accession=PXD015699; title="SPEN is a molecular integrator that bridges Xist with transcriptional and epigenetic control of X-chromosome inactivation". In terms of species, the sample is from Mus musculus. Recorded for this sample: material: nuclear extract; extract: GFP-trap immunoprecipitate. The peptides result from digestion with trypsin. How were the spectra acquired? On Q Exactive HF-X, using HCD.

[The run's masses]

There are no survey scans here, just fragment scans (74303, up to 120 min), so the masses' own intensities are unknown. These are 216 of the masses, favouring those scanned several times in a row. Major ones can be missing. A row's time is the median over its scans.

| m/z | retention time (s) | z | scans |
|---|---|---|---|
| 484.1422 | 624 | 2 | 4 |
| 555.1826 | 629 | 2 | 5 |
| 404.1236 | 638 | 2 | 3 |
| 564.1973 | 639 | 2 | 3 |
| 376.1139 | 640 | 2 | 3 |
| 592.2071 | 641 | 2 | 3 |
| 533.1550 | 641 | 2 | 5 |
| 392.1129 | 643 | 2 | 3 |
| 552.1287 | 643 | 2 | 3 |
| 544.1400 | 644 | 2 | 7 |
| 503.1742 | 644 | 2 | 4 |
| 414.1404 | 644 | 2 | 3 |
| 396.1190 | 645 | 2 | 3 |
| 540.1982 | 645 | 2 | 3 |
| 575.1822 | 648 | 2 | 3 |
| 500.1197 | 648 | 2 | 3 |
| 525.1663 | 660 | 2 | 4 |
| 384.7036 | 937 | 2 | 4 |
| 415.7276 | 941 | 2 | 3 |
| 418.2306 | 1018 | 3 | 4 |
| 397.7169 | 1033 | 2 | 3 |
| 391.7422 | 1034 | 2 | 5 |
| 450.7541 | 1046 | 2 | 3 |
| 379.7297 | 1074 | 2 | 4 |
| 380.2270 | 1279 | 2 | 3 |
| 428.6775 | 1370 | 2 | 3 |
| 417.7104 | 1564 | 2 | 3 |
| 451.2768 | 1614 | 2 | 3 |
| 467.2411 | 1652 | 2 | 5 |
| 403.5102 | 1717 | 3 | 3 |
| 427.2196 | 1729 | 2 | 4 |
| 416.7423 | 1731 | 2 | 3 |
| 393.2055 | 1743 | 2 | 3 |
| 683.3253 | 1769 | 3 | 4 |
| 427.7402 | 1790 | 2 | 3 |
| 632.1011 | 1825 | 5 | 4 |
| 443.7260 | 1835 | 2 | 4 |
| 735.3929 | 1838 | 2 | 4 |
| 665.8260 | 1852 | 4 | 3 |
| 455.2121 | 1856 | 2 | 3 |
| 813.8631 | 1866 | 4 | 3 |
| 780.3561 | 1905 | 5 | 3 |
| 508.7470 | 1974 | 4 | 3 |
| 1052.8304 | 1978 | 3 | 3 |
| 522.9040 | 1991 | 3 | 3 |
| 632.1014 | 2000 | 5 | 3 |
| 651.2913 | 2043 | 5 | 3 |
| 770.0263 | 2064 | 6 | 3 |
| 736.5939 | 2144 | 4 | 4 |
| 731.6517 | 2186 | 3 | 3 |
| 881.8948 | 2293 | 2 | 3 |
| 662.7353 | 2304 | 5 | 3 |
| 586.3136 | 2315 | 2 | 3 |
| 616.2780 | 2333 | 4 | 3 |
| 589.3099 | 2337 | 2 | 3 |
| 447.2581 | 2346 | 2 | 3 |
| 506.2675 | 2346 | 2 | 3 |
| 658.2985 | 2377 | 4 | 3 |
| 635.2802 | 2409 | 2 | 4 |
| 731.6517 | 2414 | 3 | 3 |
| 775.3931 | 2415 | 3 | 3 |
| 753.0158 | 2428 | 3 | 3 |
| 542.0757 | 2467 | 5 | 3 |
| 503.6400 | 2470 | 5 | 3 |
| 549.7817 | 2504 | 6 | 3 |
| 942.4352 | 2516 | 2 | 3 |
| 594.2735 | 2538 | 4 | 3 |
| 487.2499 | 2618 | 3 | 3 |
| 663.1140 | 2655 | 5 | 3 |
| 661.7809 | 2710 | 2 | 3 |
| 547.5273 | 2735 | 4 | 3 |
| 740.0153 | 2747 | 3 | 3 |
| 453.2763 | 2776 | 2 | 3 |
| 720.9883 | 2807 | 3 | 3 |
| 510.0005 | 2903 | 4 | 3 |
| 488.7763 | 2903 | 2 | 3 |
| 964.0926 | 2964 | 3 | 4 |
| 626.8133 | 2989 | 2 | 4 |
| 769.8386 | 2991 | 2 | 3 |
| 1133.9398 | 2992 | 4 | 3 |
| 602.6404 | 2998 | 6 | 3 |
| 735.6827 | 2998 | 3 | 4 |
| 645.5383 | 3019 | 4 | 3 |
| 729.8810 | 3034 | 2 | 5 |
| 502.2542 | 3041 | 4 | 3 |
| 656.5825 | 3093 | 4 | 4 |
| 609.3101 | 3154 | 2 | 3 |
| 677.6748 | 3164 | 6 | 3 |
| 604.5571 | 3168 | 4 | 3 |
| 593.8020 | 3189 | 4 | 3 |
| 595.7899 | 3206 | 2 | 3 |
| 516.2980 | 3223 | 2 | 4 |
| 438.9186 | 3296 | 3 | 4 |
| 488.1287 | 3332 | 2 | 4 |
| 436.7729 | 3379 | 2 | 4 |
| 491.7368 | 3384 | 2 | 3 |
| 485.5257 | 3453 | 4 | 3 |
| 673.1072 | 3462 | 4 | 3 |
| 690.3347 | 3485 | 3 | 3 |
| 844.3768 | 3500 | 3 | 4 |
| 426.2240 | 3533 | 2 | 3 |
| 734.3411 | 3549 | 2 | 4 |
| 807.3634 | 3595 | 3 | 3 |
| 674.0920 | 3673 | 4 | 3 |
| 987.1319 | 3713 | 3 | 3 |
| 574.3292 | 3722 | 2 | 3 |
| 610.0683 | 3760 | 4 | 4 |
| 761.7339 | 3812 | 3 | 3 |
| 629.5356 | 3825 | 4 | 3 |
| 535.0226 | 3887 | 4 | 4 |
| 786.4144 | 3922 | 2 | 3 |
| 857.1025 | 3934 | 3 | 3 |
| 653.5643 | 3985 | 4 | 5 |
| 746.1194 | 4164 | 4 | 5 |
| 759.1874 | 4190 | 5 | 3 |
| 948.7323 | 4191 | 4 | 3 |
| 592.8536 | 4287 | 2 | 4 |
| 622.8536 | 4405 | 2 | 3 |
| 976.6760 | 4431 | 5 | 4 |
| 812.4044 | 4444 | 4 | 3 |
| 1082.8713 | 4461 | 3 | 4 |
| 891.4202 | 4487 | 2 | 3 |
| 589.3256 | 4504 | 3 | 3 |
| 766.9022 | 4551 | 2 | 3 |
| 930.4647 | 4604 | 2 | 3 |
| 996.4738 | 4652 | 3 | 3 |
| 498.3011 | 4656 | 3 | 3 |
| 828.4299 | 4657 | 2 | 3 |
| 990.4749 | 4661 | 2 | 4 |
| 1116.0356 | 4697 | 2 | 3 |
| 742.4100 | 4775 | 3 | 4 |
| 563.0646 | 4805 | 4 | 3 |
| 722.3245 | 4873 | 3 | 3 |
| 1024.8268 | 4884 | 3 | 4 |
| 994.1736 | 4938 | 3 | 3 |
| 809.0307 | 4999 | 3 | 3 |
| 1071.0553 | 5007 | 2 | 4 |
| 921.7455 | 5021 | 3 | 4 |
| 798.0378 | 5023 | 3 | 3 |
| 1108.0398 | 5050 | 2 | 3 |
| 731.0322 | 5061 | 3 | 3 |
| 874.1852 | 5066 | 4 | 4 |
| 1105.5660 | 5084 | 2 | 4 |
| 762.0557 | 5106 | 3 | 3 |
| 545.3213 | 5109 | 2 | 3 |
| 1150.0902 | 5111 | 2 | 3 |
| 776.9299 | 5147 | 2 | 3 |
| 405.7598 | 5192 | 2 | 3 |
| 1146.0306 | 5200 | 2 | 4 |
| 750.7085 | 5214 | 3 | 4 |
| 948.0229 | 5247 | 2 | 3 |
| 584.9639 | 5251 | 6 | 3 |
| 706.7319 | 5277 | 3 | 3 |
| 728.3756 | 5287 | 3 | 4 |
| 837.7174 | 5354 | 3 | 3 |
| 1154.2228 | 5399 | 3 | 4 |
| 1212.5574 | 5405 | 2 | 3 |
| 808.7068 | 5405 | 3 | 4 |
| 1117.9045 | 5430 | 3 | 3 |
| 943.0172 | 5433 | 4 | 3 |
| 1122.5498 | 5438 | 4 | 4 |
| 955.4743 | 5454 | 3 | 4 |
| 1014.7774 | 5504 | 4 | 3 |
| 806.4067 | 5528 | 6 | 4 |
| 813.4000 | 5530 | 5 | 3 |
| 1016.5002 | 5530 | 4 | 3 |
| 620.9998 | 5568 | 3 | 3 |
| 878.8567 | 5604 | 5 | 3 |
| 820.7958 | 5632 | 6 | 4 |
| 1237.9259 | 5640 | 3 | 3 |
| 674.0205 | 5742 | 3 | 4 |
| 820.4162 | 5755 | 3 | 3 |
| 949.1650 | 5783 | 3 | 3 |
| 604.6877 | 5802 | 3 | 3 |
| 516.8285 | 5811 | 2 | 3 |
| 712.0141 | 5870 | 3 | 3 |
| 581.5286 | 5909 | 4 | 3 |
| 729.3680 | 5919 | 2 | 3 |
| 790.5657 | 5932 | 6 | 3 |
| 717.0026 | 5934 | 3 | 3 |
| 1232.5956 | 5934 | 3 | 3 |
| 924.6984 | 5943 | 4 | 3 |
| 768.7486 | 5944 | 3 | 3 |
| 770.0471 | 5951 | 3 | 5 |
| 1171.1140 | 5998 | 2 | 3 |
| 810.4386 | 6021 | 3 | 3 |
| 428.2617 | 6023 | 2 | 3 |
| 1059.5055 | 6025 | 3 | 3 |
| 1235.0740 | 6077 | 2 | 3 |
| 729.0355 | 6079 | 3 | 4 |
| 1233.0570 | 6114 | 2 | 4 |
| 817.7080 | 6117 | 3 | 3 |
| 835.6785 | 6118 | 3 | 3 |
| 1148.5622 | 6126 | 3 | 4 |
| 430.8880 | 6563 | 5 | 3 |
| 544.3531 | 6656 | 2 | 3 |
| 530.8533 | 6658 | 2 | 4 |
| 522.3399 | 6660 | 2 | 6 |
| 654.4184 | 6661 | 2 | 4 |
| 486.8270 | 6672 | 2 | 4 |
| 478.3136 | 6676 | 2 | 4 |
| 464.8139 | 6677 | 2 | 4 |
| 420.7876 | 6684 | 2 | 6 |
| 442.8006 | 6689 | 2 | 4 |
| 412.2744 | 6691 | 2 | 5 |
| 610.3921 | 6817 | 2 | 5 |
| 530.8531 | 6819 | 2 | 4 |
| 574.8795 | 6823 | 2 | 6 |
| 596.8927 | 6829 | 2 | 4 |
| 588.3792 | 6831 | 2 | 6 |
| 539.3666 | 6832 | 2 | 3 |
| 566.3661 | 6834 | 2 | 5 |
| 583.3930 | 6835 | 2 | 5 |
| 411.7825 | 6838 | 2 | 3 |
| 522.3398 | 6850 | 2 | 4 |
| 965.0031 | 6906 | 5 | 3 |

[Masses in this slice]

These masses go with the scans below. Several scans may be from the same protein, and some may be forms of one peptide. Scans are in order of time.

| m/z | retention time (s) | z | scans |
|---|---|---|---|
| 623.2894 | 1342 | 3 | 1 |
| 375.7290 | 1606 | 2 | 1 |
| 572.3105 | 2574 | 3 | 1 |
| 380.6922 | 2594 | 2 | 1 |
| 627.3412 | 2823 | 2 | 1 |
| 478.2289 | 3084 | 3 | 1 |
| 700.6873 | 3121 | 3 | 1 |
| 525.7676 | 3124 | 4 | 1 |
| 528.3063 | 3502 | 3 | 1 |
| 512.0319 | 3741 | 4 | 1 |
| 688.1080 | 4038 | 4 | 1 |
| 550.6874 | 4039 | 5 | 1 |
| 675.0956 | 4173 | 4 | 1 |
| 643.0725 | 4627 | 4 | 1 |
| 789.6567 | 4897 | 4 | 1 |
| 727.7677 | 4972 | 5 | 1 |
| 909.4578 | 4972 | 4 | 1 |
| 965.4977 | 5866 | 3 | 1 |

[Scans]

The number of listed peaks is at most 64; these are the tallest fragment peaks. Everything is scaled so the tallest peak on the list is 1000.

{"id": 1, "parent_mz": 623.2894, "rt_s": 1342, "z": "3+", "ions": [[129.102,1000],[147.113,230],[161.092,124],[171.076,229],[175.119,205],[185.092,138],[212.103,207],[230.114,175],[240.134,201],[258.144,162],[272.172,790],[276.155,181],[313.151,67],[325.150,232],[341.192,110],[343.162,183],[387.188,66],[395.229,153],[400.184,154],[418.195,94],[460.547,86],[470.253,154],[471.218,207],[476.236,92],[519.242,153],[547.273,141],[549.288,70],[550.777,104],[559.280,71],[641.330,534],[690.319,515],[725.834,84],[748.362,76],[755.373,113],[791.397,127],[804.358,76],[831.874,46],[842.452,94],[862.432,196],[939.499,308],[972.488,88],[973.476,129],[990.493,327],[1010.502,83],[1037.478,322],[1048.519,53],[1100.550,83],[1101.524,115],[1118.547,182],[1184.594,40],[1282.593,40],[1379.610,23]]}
Match: STQTAPSSAPSTGQKS[+79.9663]PR - 98%
Protein: Nuclear pore complex protein Nup214 (Nup214, Q80U93)
Peak labels:
| m/z | ion |
|---|---|
| 272.172 | y2 |
| 641.330 | y13-H3PO4++ |
| 690.319 | y13++ |
| 1037.478 | y9 |
| 939.499 | y9-H3PO4 |
| 171.076 | b2-H2O |
| 471.218 | b5-H2O |
| 212.103 | TQ-H2O internal |
| 175.119 | y1 |
| 343.162 | APSS internal |
| 230.114 | TQ internal |
| 470.253 | y9-H3PO4++ |
| 400.184 | b4-H2O |
| 519.242 | y9++ |
| 185.092 | PS internal |
| 791.397 | y16-H3PO4++ |
| 161.092 | a2 |
| 341.192 | y3-H3PO4 |
| 418.195 | b4 |
| 842.452 | y8-H3PO4 |
| 725.834 | y14++ |
| 549.288 | y11-H3PO4++ |
| 831.874 | y16-NH3++ |
| 1184.594 | y12-H3PO4 |

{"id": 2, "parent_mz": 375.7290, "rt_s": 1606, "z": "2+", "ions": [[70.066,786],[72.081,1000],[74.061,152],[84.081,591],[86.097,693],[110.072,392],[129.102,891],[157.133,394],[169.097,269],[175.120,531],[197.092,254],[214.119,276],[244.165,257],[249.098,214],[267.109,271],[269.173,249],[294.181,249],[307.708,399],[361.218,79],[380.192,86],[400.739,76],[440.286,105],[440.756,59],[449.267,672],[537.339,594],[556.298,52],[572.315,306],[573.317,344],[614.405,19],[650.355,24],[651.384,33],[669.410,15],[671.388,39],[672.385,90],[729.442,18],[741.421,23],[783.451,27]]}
Match: VNPPVPK - 98%
Protein: Nuclear pore complex protein Nup214 (Nup214, Q80U93)
Peak labels:
| m/z | ion |
|---|---|
| 72.081 | immonium V |
| 129.102 | y1-H2O |
| 70.066 | immonium P |
| 537.339 | y5 |
| 84.081 | immonium K-NH3 |
| 214.119 | b2 |
| 244.165 | y2 |
| 197.092 | b2-NH3 |
| 294.181 | PPV internal |
| 269.173 | y5++ |
| 440.286 | y4 |
| 651.384 | y6 |

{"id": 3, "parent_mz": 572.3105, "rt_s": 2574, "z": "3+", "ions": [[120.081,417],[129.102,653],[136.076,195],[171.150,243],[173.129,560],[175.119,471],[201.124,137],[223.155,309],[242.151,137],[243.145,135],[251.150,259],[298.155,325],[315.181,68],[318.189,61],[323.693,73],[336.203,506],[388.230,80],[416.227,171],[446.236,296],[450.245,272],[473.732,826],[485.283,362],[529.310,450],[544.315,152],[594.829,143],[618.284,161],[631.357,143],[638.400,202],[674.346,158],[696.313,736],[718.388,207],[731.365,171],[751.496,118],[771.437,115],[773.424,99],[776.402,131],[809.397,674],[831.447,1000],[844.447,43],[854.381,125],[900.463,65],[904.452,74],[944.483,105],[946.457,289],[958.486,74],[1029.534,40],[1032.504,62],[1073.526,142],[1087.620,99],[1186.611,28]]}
Match: VRIFDSPEELPKER - 99%
Protein: Nuclear pore complex protein Nup214 (Nup214, Q80U93)
Peak labels:
| m/z | ion |
|---|---|
| 175.119 | y1 |
| 529.310 | y4 |
| 120.081 | b2-NH3++ |
| 718.388 | b6 |
| 631.357 | b5 |
| 1073.526 | b9 |
| 771.437 | y6 |
| 944.483 | b8 |
| 1186.611 | b10 |
Likely also present: VVHIMDFQR, 2+, precursor 572.80. Ions: b3 336.203, y3 450.245, y5 696.313, y6 809.397, y7 946.457

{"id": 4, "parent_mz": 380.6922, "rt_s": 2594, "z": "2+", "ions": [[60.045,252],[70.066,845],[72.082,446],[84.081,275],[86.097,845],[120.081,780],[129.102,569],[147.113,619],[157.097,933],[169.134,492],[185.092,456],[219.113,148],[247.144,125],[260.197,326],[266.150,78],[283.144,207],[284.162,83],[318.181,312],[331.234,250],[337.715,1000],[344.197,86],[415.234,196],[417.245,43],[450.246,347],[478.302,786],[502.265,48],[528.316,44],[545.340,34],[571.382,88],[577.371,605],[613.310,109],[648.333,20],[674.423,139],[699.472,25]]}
Match: no peptide assigned
A peptide near this m/z would explain some peaks: SPVFALK, 2+, precursor 381.23. Ions: y1 147.113, b2 185.092, y2 260.197, b3 284.162, y3 331.234, y4 478.302, b5 502.265, y5 577.371, y6 674.423

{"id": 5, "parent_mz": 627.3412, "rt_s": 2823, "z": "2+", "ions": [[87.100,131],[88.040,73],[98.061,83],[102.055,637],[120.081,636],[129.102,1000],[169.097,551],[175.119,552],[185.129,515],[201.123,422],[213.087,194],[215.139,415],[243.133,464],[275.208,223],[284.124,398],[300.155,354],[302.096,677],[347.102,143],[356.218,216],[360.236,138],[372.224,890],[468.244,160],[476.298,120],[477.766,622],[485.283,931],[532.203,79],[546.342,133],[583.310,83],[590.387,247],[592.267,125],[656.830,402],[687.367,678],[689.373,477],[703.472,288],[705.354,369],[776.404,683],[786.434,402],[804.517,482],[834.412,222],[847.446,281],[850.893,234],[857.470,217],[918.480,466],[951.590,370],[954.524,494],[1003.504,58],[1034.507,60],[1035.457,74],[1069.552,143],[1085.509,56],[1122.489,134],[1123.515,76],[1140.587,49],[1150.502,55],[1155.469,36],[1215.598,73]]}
Match: LADPAVSDLPAGK - 99%
Protein: Zinc finger protein 346 (Znf346, Q9R0B7)
Peak labels:
| m/z | ion |
|---|---|
| 129.102 | y1-H2O |
| 372.224 | y4 |
| 687.367 | y7 |
| 477.766 | y10++ |
| 185.129 | b2 |
| 954.524 | y10 |
| 786.434 | y8 |
| 284.124 | ADP internal |
| 300.155 | b3 |
| 857.470 | y9 |
| 468.244 | b5 |
| 1069.552 | y11 |
| 583.310 | y6-NH3 |
| 88.040 | immonium D |
| 1140.587 | y12 |

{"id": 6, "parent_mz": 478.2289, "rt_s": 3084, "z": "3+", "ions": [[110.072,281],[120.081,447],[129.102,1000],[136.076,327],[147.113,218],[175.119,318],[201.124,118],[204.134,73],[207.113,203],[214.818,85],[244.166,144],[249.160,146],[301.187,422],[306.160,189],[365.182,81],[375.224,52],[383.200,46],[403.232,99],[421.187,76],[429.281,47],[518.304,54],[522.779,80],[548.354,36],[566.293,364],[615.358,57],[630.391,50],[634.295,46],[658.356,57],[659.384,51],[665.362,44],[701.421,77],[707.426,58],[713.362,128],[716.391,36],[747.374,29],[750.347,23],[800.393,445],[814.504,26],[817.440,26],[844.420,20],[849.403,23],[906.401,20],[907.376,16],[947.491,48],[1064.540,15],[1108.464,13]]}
Match: unassigned

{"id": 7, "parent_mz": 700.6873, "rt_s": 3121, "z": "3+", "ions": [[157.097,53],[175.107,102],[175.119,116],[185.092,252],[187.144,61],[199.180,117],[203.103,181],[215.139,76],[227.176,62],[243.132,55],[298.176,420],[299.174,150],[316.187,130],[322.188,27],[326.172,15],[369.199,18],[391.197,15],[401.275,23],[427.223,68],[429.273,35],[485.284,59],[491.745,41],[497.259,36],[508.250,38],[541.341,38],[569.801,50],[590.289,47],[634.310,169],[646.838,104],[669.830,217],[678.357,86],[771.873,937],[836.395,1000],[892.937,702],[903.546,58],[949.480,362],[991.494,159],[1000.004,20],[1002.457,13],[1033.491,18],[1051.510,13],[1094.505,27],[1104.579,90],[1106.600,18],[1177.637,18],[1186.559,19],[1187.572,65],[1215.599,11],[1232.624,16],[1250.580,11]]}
Match: TTLLEGFAGVEEAREQHGR - 99%
Protein: Nuclear pore complex protein Nup214 (Nup214, Q80U93)
Peak labels:
| m/z | ion |
|---|---|
| 836.395 | y15++ |
| 771.873 | y14++ |
| 892.937 | y16++ |
| 298.176 | b3-H2O |
| 949.480 | y17++ |
| 185.092 | b2-H2O |
| 669.830 | y12++ |
| 203.103 | b2 |
| 634.310 | y11++ |
| 991.494 | y18-NH3++ |
| 316.187 | b3 |
| 199.180 | LL-CO internal |
| 175.119 | y1 |
| 175.107 | a2 |
| 215.139 | TL internal |
| 427.223 | y7++ |
| 227.176 | LL internal |
| 187.144 | TL-CO internal |
| 243.132 | LE internal |
| 157.097 | GV internal |
| 491.745 | y8++ |
| 497.259 | y4 |
| 429.273 | b4 |
| 1094.505 | y9-NH3 |
| 401.275 | a4 |
| 1000.004 | y18++ |
| 369.199 | y3 |
| 1250.580 | y11-NH3 |

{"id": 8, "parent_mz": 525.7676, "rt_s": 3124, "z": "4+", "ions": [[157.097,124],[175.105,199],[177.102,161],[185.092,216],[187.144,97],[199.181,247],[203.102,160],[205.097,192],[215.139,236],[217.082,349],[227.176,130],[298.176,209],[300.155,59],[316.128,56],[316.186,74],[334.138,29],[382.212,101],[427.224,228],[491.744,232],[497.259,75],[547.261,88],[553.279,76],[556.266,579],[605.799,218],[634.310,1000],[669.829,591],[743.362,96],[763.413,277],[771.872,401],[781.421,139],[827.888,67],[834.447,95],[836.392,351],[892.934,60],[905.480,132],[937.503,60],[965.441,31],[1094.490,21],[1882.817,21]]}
Same neutral mass as scan 7, at another charge and at about the same time. Shared peaks include that scan's y4, y7++, y8++, y11++, y12++, y14++, y15++ and y16++.
Match: TTLLEGFAGVEEAREQHGR - 99%
Protein: Nuclear pore complex protein Nup214 (Nup214, Q80U93)
Peak labels:
| m/z | ion |
|---|---|
| 634.310 | y11++ |
| 669.829 | y12++ |
| 556.266 | y9++ |
| 771.872 | y14++ |
| 836.392 | y15++ |
| 199.181 | LL-CO internal |
| 215.139 | TL internal |
| 491.744 | y8++ |
| 427.224 | y7++ |
| 605.799 | y10++ |
| 185.092 | b2-H2O |
| 298.176 | b3-H2O |
| 175.105 | a2 |
| 205.097 | GF internal |
| 177.102 | GF-CO internal |
| 203.102 | b2 |
| 227.176 | LL internal |
| 157.097 | GV internal |
| 187.144 | TL-CO internal |
| 743.362 | y13++ |
| 547.261 | y9-H2O++ |
| 497.259 | y4 |
| 316.186 | b3 |
| 827.888 | y15-NH3++ |
| 892.934 | y16++ |
| 300.155 | LEG internal |
| 316.128 | EGF-H2O internal |
| 334.138 | EGF internal |
| 1094.490 | y9-NH3 |

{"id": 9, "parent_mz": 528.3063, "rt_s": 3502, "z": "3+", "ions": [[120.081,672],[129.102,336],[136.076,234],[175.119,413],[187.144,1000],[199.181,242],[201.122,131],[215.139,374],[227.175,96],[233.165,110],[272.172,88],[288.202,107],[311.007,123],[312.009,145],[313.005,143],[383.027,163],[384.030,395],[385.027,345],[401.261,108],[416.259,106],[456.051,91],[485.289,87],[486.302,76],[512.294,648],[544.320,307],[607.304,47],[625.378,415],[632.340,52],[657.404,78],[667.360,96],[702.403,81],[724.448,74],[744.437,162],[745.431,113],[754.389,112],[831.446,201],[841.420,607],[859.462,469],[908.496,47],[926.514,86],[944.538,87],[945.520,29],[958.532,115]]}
Match: RLNQLVDSLQQLR - 99%
Protein: Nuclear pore complex protein Nup214 (Nup214, Q80U93)
Peak labels:
| m/z | ion |
|---|---|
| 512.294 | b4 |
| 859.462 | y7 |
| 625.378 | b5 |
| 175.119 | y1 |
| 544.320 | y4 |
| 744.437 | y6 |
| 958.532 | y8 |
| 288.202 | y2 |
| 416.259 | y3 |
| 926.514 | b8 |
| 657.404 | y5 |
| 724.448 | b6 |
| 908.496 | b8-H2O |

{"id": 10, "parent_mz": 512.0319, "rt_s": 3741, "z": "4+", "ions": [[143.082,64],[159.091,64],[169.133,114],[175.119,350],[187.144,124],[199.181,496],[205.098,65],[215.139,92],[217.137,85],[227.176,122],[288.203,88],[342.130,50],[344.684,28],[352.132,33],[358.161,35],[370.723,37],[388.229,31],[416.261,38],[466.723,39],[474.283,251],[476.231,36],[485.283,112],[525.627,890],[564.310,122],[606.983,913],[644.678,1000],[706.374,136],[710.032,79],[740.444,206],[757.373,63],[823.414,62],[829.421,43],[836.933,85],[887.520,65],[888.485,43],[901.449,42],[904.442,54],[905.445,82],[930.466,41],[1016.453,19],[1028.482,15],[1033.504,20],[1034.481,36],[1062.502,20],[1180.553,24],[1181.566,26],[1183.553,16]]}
Match: LLEDFRNNRFPNLQLR - 99%
Protein: Pumilio homolog 2 (Pum2, Q80U58)
Peak labels:
| m/z | ion |
|---|---|
| 644.678 | y15+++ |
| 606.983 | y14+++ |
| 525.627 | y12+++ |
| 199.181 | a2 |
| 175.119 | y1 |
| 740.444 | y6 |
| 227.176 | b2 |
| 288.203 | y2 |
| 836.933 | y13-NH3++ |
| 416.261 | y3 |
| 370.723 | y6++ |
| 358.161 | LED internal |

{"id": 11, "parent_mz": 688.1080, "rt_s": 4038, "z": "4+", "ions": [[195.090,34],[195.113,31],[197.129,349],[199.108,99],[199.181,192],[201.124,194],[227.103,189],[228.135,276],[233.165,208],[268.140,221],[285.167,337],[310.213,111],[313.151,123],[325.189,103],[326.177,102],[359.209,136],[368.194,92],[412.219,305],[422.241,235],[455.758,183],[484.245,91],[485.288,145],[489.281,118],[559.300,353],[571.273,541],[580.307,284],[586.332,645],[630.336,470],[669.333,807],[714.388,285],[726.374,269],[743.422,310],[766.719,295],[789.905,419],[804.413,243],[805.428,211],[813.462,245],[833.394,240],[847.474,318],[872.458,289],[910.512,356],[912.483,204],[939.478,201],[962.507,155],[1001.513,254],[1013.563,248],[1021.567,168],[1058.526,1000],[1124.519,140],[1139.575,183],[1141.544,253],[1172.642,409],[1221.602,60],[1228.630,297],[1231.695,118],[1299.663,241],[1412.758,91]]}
Match: QRPQWKDSDPVLAGIGEEIAHFQK - 99%
Protein: Nuclear pore complex protein Nup214 (Nup214, Q80U93)
Peak labels:
| m/z | ion |
|---|---|
| 1058.526 | y9 |
| 669.333 | b11++ |
| 571.273 | b9++ |
| 630.336 | y5 |
| 789.905 | b14++ |
| 559.300 | y4 |
| 197.129 | PV internal |
| 285.167 | b2 |
| 743.422 | y6 |
| 1228.630 | y11 |
| 872.458 | y7 |
| 228.135 | GIG internal |
| 1001.513 | y8 |
| 1141.544 | b9 |
| 1299.663 | y12 |
| 422.241 | y3 |
| 268.140 | b2-NH3 |
| 939.478 | b7 |
| 1124.519 | b9-NH3 |
| 310.213 | PVL internal |
| 1412.758 | y13 |
Likely also present: SPQVPAAQQMLNFPEKNKEKPIDLQNFGLR, 5+, precursor 688.37. Ions: b3 313.151, b4 412.219, b6 580.307, y7 847.474, y8 962.507, y10 1172.642

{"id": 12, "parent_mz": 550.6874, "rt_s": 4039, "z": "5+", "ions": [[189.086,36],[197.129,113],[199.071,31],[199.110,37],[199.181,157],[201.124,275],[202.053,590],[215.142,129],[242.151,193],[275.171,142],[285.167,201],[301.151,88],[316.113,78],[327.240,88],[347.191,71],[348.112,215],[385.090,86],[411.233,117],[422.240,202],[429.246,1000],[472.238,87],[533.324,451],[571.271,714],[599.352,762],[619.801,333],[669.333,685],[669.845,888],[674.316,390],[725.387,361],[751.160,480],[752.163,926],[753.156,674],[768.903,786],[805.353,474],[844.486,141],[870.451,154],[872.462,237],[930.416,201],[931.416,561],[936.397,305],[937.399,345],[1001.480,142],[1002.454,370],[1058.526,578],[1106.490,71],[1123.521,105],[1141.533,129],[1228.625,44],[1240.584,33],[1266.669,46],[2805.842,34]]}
Same neutral mass as scan 11, at another charge and at about the same time. The peaks in common include scan 11's b2, b9, b9++, b11++, y3, y7, y9 and y11.
Match: QRPQWKDSDPVLAGIGEEIAHFQK - 90%
Protein: Nuclear pore complex protein Nup214 (Nup214, Q80U93)
Peak labels:
| m/z | ion |
|---|---|
| 571.271 | b9++ |
| 669.333 | b11++ |
| 1058.526 | y9 |
| 619.801 | b10++ |
| 872.462 | y7 |
| 422.240 | y3 |
| 285.167 | b2 |
| 242.151 | LAG internal |
| 275.171 | y2 |
| 1141.533 | b9 |
| 1123.521 | b9-H2O |
| 316.113 | GEE internal |
| 1228.625 | y11 |
Likely also present: KDCEVVMMIGLPGAGK, 3+, precursor 549.95. Ions: y5 429.246, y7 599.352, b6 674.316, b7 805.353, b8 936.397

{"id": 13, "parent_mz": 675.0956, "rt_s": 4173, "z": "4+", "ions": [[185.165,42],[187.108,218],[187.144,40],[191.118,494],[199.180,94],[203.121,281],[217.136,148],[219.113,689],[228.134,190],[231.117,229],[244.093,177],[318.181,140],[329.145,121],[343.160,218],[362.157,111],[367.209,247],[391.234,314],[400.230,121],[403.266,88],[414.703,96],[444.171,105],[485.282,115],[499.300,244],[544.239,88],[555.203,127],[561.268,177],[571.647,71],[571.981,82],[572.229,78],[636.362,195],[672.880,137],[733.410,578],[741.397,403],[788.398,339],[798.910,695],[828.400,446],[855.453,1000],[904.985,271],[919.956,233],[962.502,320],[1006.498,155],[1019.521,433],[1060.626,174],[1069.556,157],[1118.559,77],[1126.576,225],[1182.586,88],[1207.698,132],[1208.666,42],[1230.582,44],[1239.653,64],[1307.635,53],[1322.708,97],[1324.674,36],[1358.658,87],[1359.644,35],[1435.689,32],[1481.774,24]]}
Match: FAVQDVNDVLDLEWDRHLEQKK - 99%
Protein: Nuclear pore complex protein Nup214 (Nup214, Q80U93)
Peak labels:
| m/z | ion |
|---|---|
| 855.453 | y13++ |
| 798.910 | y12++ |
| 219.113 | b2 |
| 191.118 | a2 |
| 1019.521 | y16++ |
| 741.397 | y11++ |
| 962.502 | y15++ |
| 904.985 | y14++ |
| 1126.576 | y18++ |
| 343.160 | VQD internal |
| 228.134 | VQ internal |
| 561.268 | b5 |
| 244.093 | QD internal |
| 318.181 | b3 |
| 329.145 | DVN internal |
| 444.171 | DVND internal |
| 403.266 | y3 |
| 544.239 | b5-NH3 |
| 1239.653 | y9 |
| 1481.774 | y11 |

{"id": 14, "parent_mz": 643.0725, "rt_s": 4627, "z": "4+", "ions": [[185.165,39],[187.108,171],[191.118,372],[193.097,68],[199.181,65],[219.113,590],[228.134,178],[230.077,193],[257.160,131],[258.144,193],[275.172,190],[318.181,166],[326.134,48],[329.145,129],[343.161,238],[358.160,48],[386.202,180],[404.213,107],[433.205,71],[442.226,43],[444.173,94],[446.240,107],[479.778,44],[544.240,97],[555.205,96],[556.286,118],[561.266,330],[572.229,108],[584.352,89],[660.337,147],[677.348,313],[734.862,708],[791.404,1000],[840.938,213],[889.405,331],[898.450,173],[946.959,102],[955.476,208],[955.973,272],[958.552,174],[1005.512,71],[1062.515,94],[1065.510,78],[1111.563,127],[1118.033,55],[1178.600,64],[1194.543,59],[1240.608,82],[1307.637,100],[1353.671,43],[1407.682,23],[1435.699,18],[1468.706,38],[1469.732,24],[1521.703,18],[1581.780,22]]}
Against scan 13, this peptide measures about 128.09 Da lighter. Recurring here: scan 13's b2, b3 and b5. Moved by the same mass, divided by the ion's charge: scan 13's y3 to 275.172 (y2 here), y9 to 1111.563 (y8 here), y11++ to 677.348 (y10++ here), y12++ to 734.862 (y11++ here), y13++ to 791.404 (y12++ here).
Match: FAVQDVNDVLDLEWDRHLEQK - 99%
Protein: Nuclear pore complex protein Nup214 (Nup214, Q80U93)
Peak labels:
| m/z | ion |
|---|---|
| 791.404 | y12++ |
| 734.862 | y11++ |
| 219.113 | b2 |
| 191.118 | a2 |
| 889.405 | b8 |
| 561.266 | b5 |
| 677.348 | y10++ |
| 955.973 | y15++ isotope |
| 343.161 | VQD internal |
| 840.938 | y13++ |
| 955.476 | y15++ |
| 258.144 | y2-NH3 |
| 230.077 | ND internal |
| 275.172 | y2 |
| 386.202 | y3-H2O |
| 228.134 | VQ internal |
| 898.450 | y14++ |
| 318.181 | b3 |
| 660.337 | b6 |
| 257.160 | y2-H2O |
| 329.145 | DVN internal |
| 1111.563 | y8 |
| 556.286 | y8++ |
| 404.213 | y3 |
| 446.240 | b4 |
| 946.959 | y15-NH3++ |
| 544.240 | b5-NH3 |
| 1062.515 | y17++ |
| 444.173 | DVND internal |
| 1240.608 | y9 |
| 1118.033 | y18-NH3++ |
| 358.160 | DLE internal |
| 442.226 | VQDV internal |
| 1468.706 | y11 |

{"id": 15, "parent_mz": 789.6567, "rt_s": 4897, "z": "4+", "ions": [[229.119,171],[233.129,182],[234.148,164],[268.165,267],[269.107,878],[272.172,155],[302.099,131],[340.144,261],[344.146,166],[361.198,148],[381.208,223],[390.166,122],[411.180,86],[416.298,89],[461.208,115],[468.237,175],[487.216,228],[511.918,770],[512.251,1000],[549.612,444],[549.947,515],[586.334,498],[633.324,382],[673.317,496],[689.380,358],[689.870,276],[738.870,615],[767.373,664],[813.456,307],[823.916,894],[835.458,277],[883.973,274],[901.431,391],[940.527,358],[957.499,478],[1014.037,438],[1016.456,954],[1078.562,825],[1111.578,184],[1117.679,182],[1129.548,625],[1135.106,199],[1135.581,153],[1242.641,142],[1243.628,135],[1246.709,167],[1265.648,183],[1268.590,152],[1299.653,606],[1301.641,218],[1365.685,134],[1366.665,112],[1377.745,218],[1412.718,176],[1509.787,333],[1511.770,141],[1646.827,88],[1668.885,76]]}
Match: MHAAYIRPGGVHQDLPLGLLDDIYEFSK - 99%
Protein: NADH dehydrogenase [ubiquinone] iron-sulfur protein 2, mitochondrial (Ndufs2, Q91WD5)
Peak labels:
| m/z | ion |
|---|---|
| 512.251 | b14+++ isotope |
| 1016.456 | y8 |
| 823.916 | b15++ |
| 269.107 | b2 |
| 511.918 | b14+++ |
| 767.373 | b14++ |
| 1129.548 | y9 |
| 1299.653 | y11 |
| 549.947 | b15+++ isotope |
| 673.317 | y5 |
| 957.499 | b18++ |
| 549.612 | b15+++ |
| 1014.037 | b19++ |
| 901.431 | y7 |
| 1509.787 | y13 |
| 268.165 | PLG internal |
| 340.144 | b3 |
| 381.208 | y3 |
| 1412.718 | y12 |
| 229.119 | DL internal |
| 344.146 | LDD internal |
| 234.148 | y2 |
| 1135.581 | b11-H2O |
| 1242.641 | y10 |
| 1646.827 | b15 |
| 411.180 | b4 |

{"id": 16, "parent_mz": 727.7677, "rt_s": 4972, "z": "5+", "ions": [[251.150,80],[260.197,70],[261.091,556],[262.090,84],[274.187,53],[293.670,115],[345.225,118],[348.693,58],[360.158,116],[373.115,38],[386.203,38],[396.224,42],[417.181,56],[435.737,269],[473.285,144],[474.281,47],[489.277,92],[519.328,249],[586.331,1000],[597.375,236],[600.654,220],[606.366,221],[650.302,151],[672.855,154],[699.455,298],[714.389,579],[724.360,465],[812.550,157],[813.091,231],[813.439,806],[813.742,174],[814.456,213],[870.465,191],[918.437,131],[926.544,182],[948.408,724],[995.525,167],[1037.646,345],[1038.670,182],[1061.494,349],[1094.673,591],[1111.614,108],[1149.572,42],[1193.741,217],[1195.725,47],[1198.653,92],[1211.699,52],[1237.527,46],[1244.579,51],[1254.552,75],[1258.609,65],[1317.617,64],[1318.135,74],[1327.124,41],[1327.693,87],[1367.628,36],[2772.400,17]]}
Match: MLRTESDDLHTFLFEIRETTESLHGDISTLK - 60%; anything else - 40%
Protein: Nuclear pore complex protein Nup214 (Nup214, Q80U93), if the peptide is right
Peak labels:
| m/z | ion |
|---|---|
| 948.408 | b8 |
| 724.360 | parent-NH3^5 |
| 1061.494 | b9 |
| 435.737 | y8++ |
| 813.091 | y21+++ |
| 600.654 | y16+++ |
| 870.465 | y8 |
| 650.302 | b11++ |
| 918.437 | b15++ |
| 260.197 | y2 |
| 1317.617 | b22-H2O++ |
Likely also present: MEVGPQLLLQAVR, 2+, precursor 727.41. Ions: b2 261.091, y2 274.187, y3 345.225, b3 360.158, b4 417.181, y4 473.285, y6 699.455, y9 1037.646, y10 1094.673, y11 1193.741

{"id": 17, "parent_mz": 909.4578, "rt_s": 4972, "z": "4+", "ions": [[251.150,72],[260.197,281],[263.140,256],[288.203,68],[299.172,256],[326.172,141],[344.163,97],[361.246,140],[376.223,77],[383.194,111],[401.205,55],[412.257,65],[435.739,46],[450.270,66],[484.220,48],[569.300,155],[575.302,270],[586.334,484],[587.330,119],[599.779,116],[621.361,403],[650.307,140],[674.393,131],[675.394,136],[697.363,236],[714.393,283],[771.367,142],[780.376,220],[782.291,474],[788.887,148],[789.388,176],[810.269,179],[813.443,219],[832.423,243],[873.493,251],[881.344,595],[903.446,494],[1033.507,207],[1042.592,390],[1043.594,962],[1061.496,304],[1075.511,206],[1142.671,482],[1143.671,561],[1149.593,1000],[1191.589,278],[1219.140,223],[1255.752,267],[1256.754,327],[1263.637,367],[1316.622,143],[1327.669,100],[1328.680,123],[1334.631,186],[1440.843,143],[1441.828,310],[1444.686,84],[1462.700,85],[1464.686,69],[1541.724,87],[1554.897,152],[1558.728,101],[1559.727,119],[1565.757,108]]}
Match: MLRTESDDLHTFLFEIRETTESLHGDISTLK - 60%; anything else - 40%
Protein: Nuclear pore complex protein Nup214 (Nup214, Q80U93), if the peptide is right
Peak labels:
| m/z | ion |
|---|---|
| 1061.496 | b9 |
| 260.197 | y2 |
| 1219.140 | y21++ |
| 780.376 | b13++ |
| 1033.507 | a9 |
| 771.367 | b13-H2O++ |
| 650.307 | b11++ |
| 361.246 | y3 |
| 599.779 | b10++ |
| 435.739 | y8++ |

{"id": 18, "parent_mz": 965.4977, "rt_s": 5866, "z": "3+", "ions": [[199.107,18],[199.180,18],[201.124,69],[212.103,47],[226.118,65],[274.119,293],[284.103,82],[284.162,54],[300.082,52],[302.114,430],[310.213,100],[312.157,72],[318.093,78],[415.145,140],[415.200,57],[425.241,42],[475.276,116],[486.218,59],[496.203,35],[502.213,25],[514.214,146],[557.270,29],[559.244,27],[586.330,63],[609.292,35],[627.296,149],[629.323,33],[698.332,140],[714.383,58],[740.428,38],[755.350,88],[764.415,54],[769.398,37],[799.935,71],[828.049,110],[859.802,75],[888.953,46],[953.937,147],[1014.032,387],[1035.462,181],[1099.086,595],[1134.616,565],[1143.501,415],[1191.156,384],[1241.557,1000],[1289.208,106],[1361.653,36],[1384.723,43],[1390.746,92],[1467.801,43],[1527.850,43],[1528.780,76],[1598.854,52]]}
Match: DSDPVLAGIGEEIAHFQKELEELKAR - 90%
Protein: Nuclear pore complex protein Nup214 (Nup214, Q80U93)
Peak labels:
| m/z | ion |
|---|---|
| 1099.086 | y19++ |
| 1134.616 | y20++ |
| 1014.032 | y17++ |
| 1191.156 | y21++ |
| 627.296 | b6 |
| 514.214 | b5 |
| 698.332 | b7 |
| 415.145 | b4 |
| 1289.208 | y23++ |
| 310.213 | PVL internal |
| 1390.746 | y11 |
| 755.350 | b8 |
| 318.093 | b3 |
| 859.802 | y23+++ |
| 312.157 | DPV internal |
| 799.935 | y13++ |
| 486.218 | a5 |
| 764.415 | y12++ |
| 1598.854 | y13 |
| 300.082 | b3-H2O |
| 1527.850 | y12 |
| 425.241 | DPVL internal |
| 496.203 | b5-H2O |
| 609.292 | b6-H2O |

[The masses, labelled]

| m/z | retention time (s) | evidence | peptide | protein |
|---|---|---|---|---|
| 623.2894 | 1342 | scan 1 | STQTAPSSAPSTGQKS[+79.9663]PR | Nup214 |
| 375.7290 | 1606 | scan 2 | VNPPVPK | Nup214 |
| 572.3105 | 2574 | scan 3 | VRIFDSPEELPKER | Nup214 |
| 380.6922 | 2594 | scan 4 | unknown | - |
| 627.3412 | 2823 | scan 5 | LADPAVSDLPAGK | Znf346 |
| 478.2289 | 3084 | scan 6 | unknown | - |
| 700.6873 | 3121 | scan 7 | TTLLEGFAGVEEAREQHGR | Nup214 |
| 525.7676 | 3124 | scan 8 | TTLLEGFAGVEEAREQHGR | Nup214 |
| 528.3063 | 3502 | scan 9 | RLNQLVDSLQQLR | Nup214 |
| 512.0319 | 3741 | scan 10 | LLEDFRNNRFPNLQLR | Pum2 |
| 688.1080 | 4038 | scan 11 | QRPQWKDSDPVLAGIGEEIAHFQK | Nup214 |
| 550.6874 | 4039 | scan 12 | QRPQWKDSDPVLAGIGEEIAHFQK | Nup214 |
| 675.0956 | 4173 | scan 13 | FAVQDVNDVLDLEWDRHLEQKK | Nup214 |
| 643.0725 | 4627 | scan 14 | FAVQDVNDVLDLEWDRHLEQK | Nup214 |
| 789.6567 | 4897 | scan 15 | MHAAYIRPGGVHQDLPLGLLDDIYEFSK | Ndufs2 |
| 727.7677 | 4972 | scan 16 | MLRTESDDLHTFLFEIRETTESLHGDISTLK (uncertain) | Nup214, if the peptide is right |
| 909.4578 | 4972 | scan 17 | MLRTESDDLHTFLFEIRETTESLHGDISTLK (uncertain) | Nup214, if the peptide is right |
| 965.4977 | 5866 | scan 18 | DSDPVLAGIGEEIAHFQKELEELKAR | Nup214 |

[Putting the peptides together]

- Scans 1, 2, 3, 7, 8, 9, 11, 12, 13, 14 and 18: 9 peptides of Nuclear pore complex protein Nup214 (Nup214, Q80U93). These scans cover residues 25-38, 645-669, 686-717, 764-782, 817-838 and 868-880 of its 2085 residues. Scans 16 and 17 may belong here too.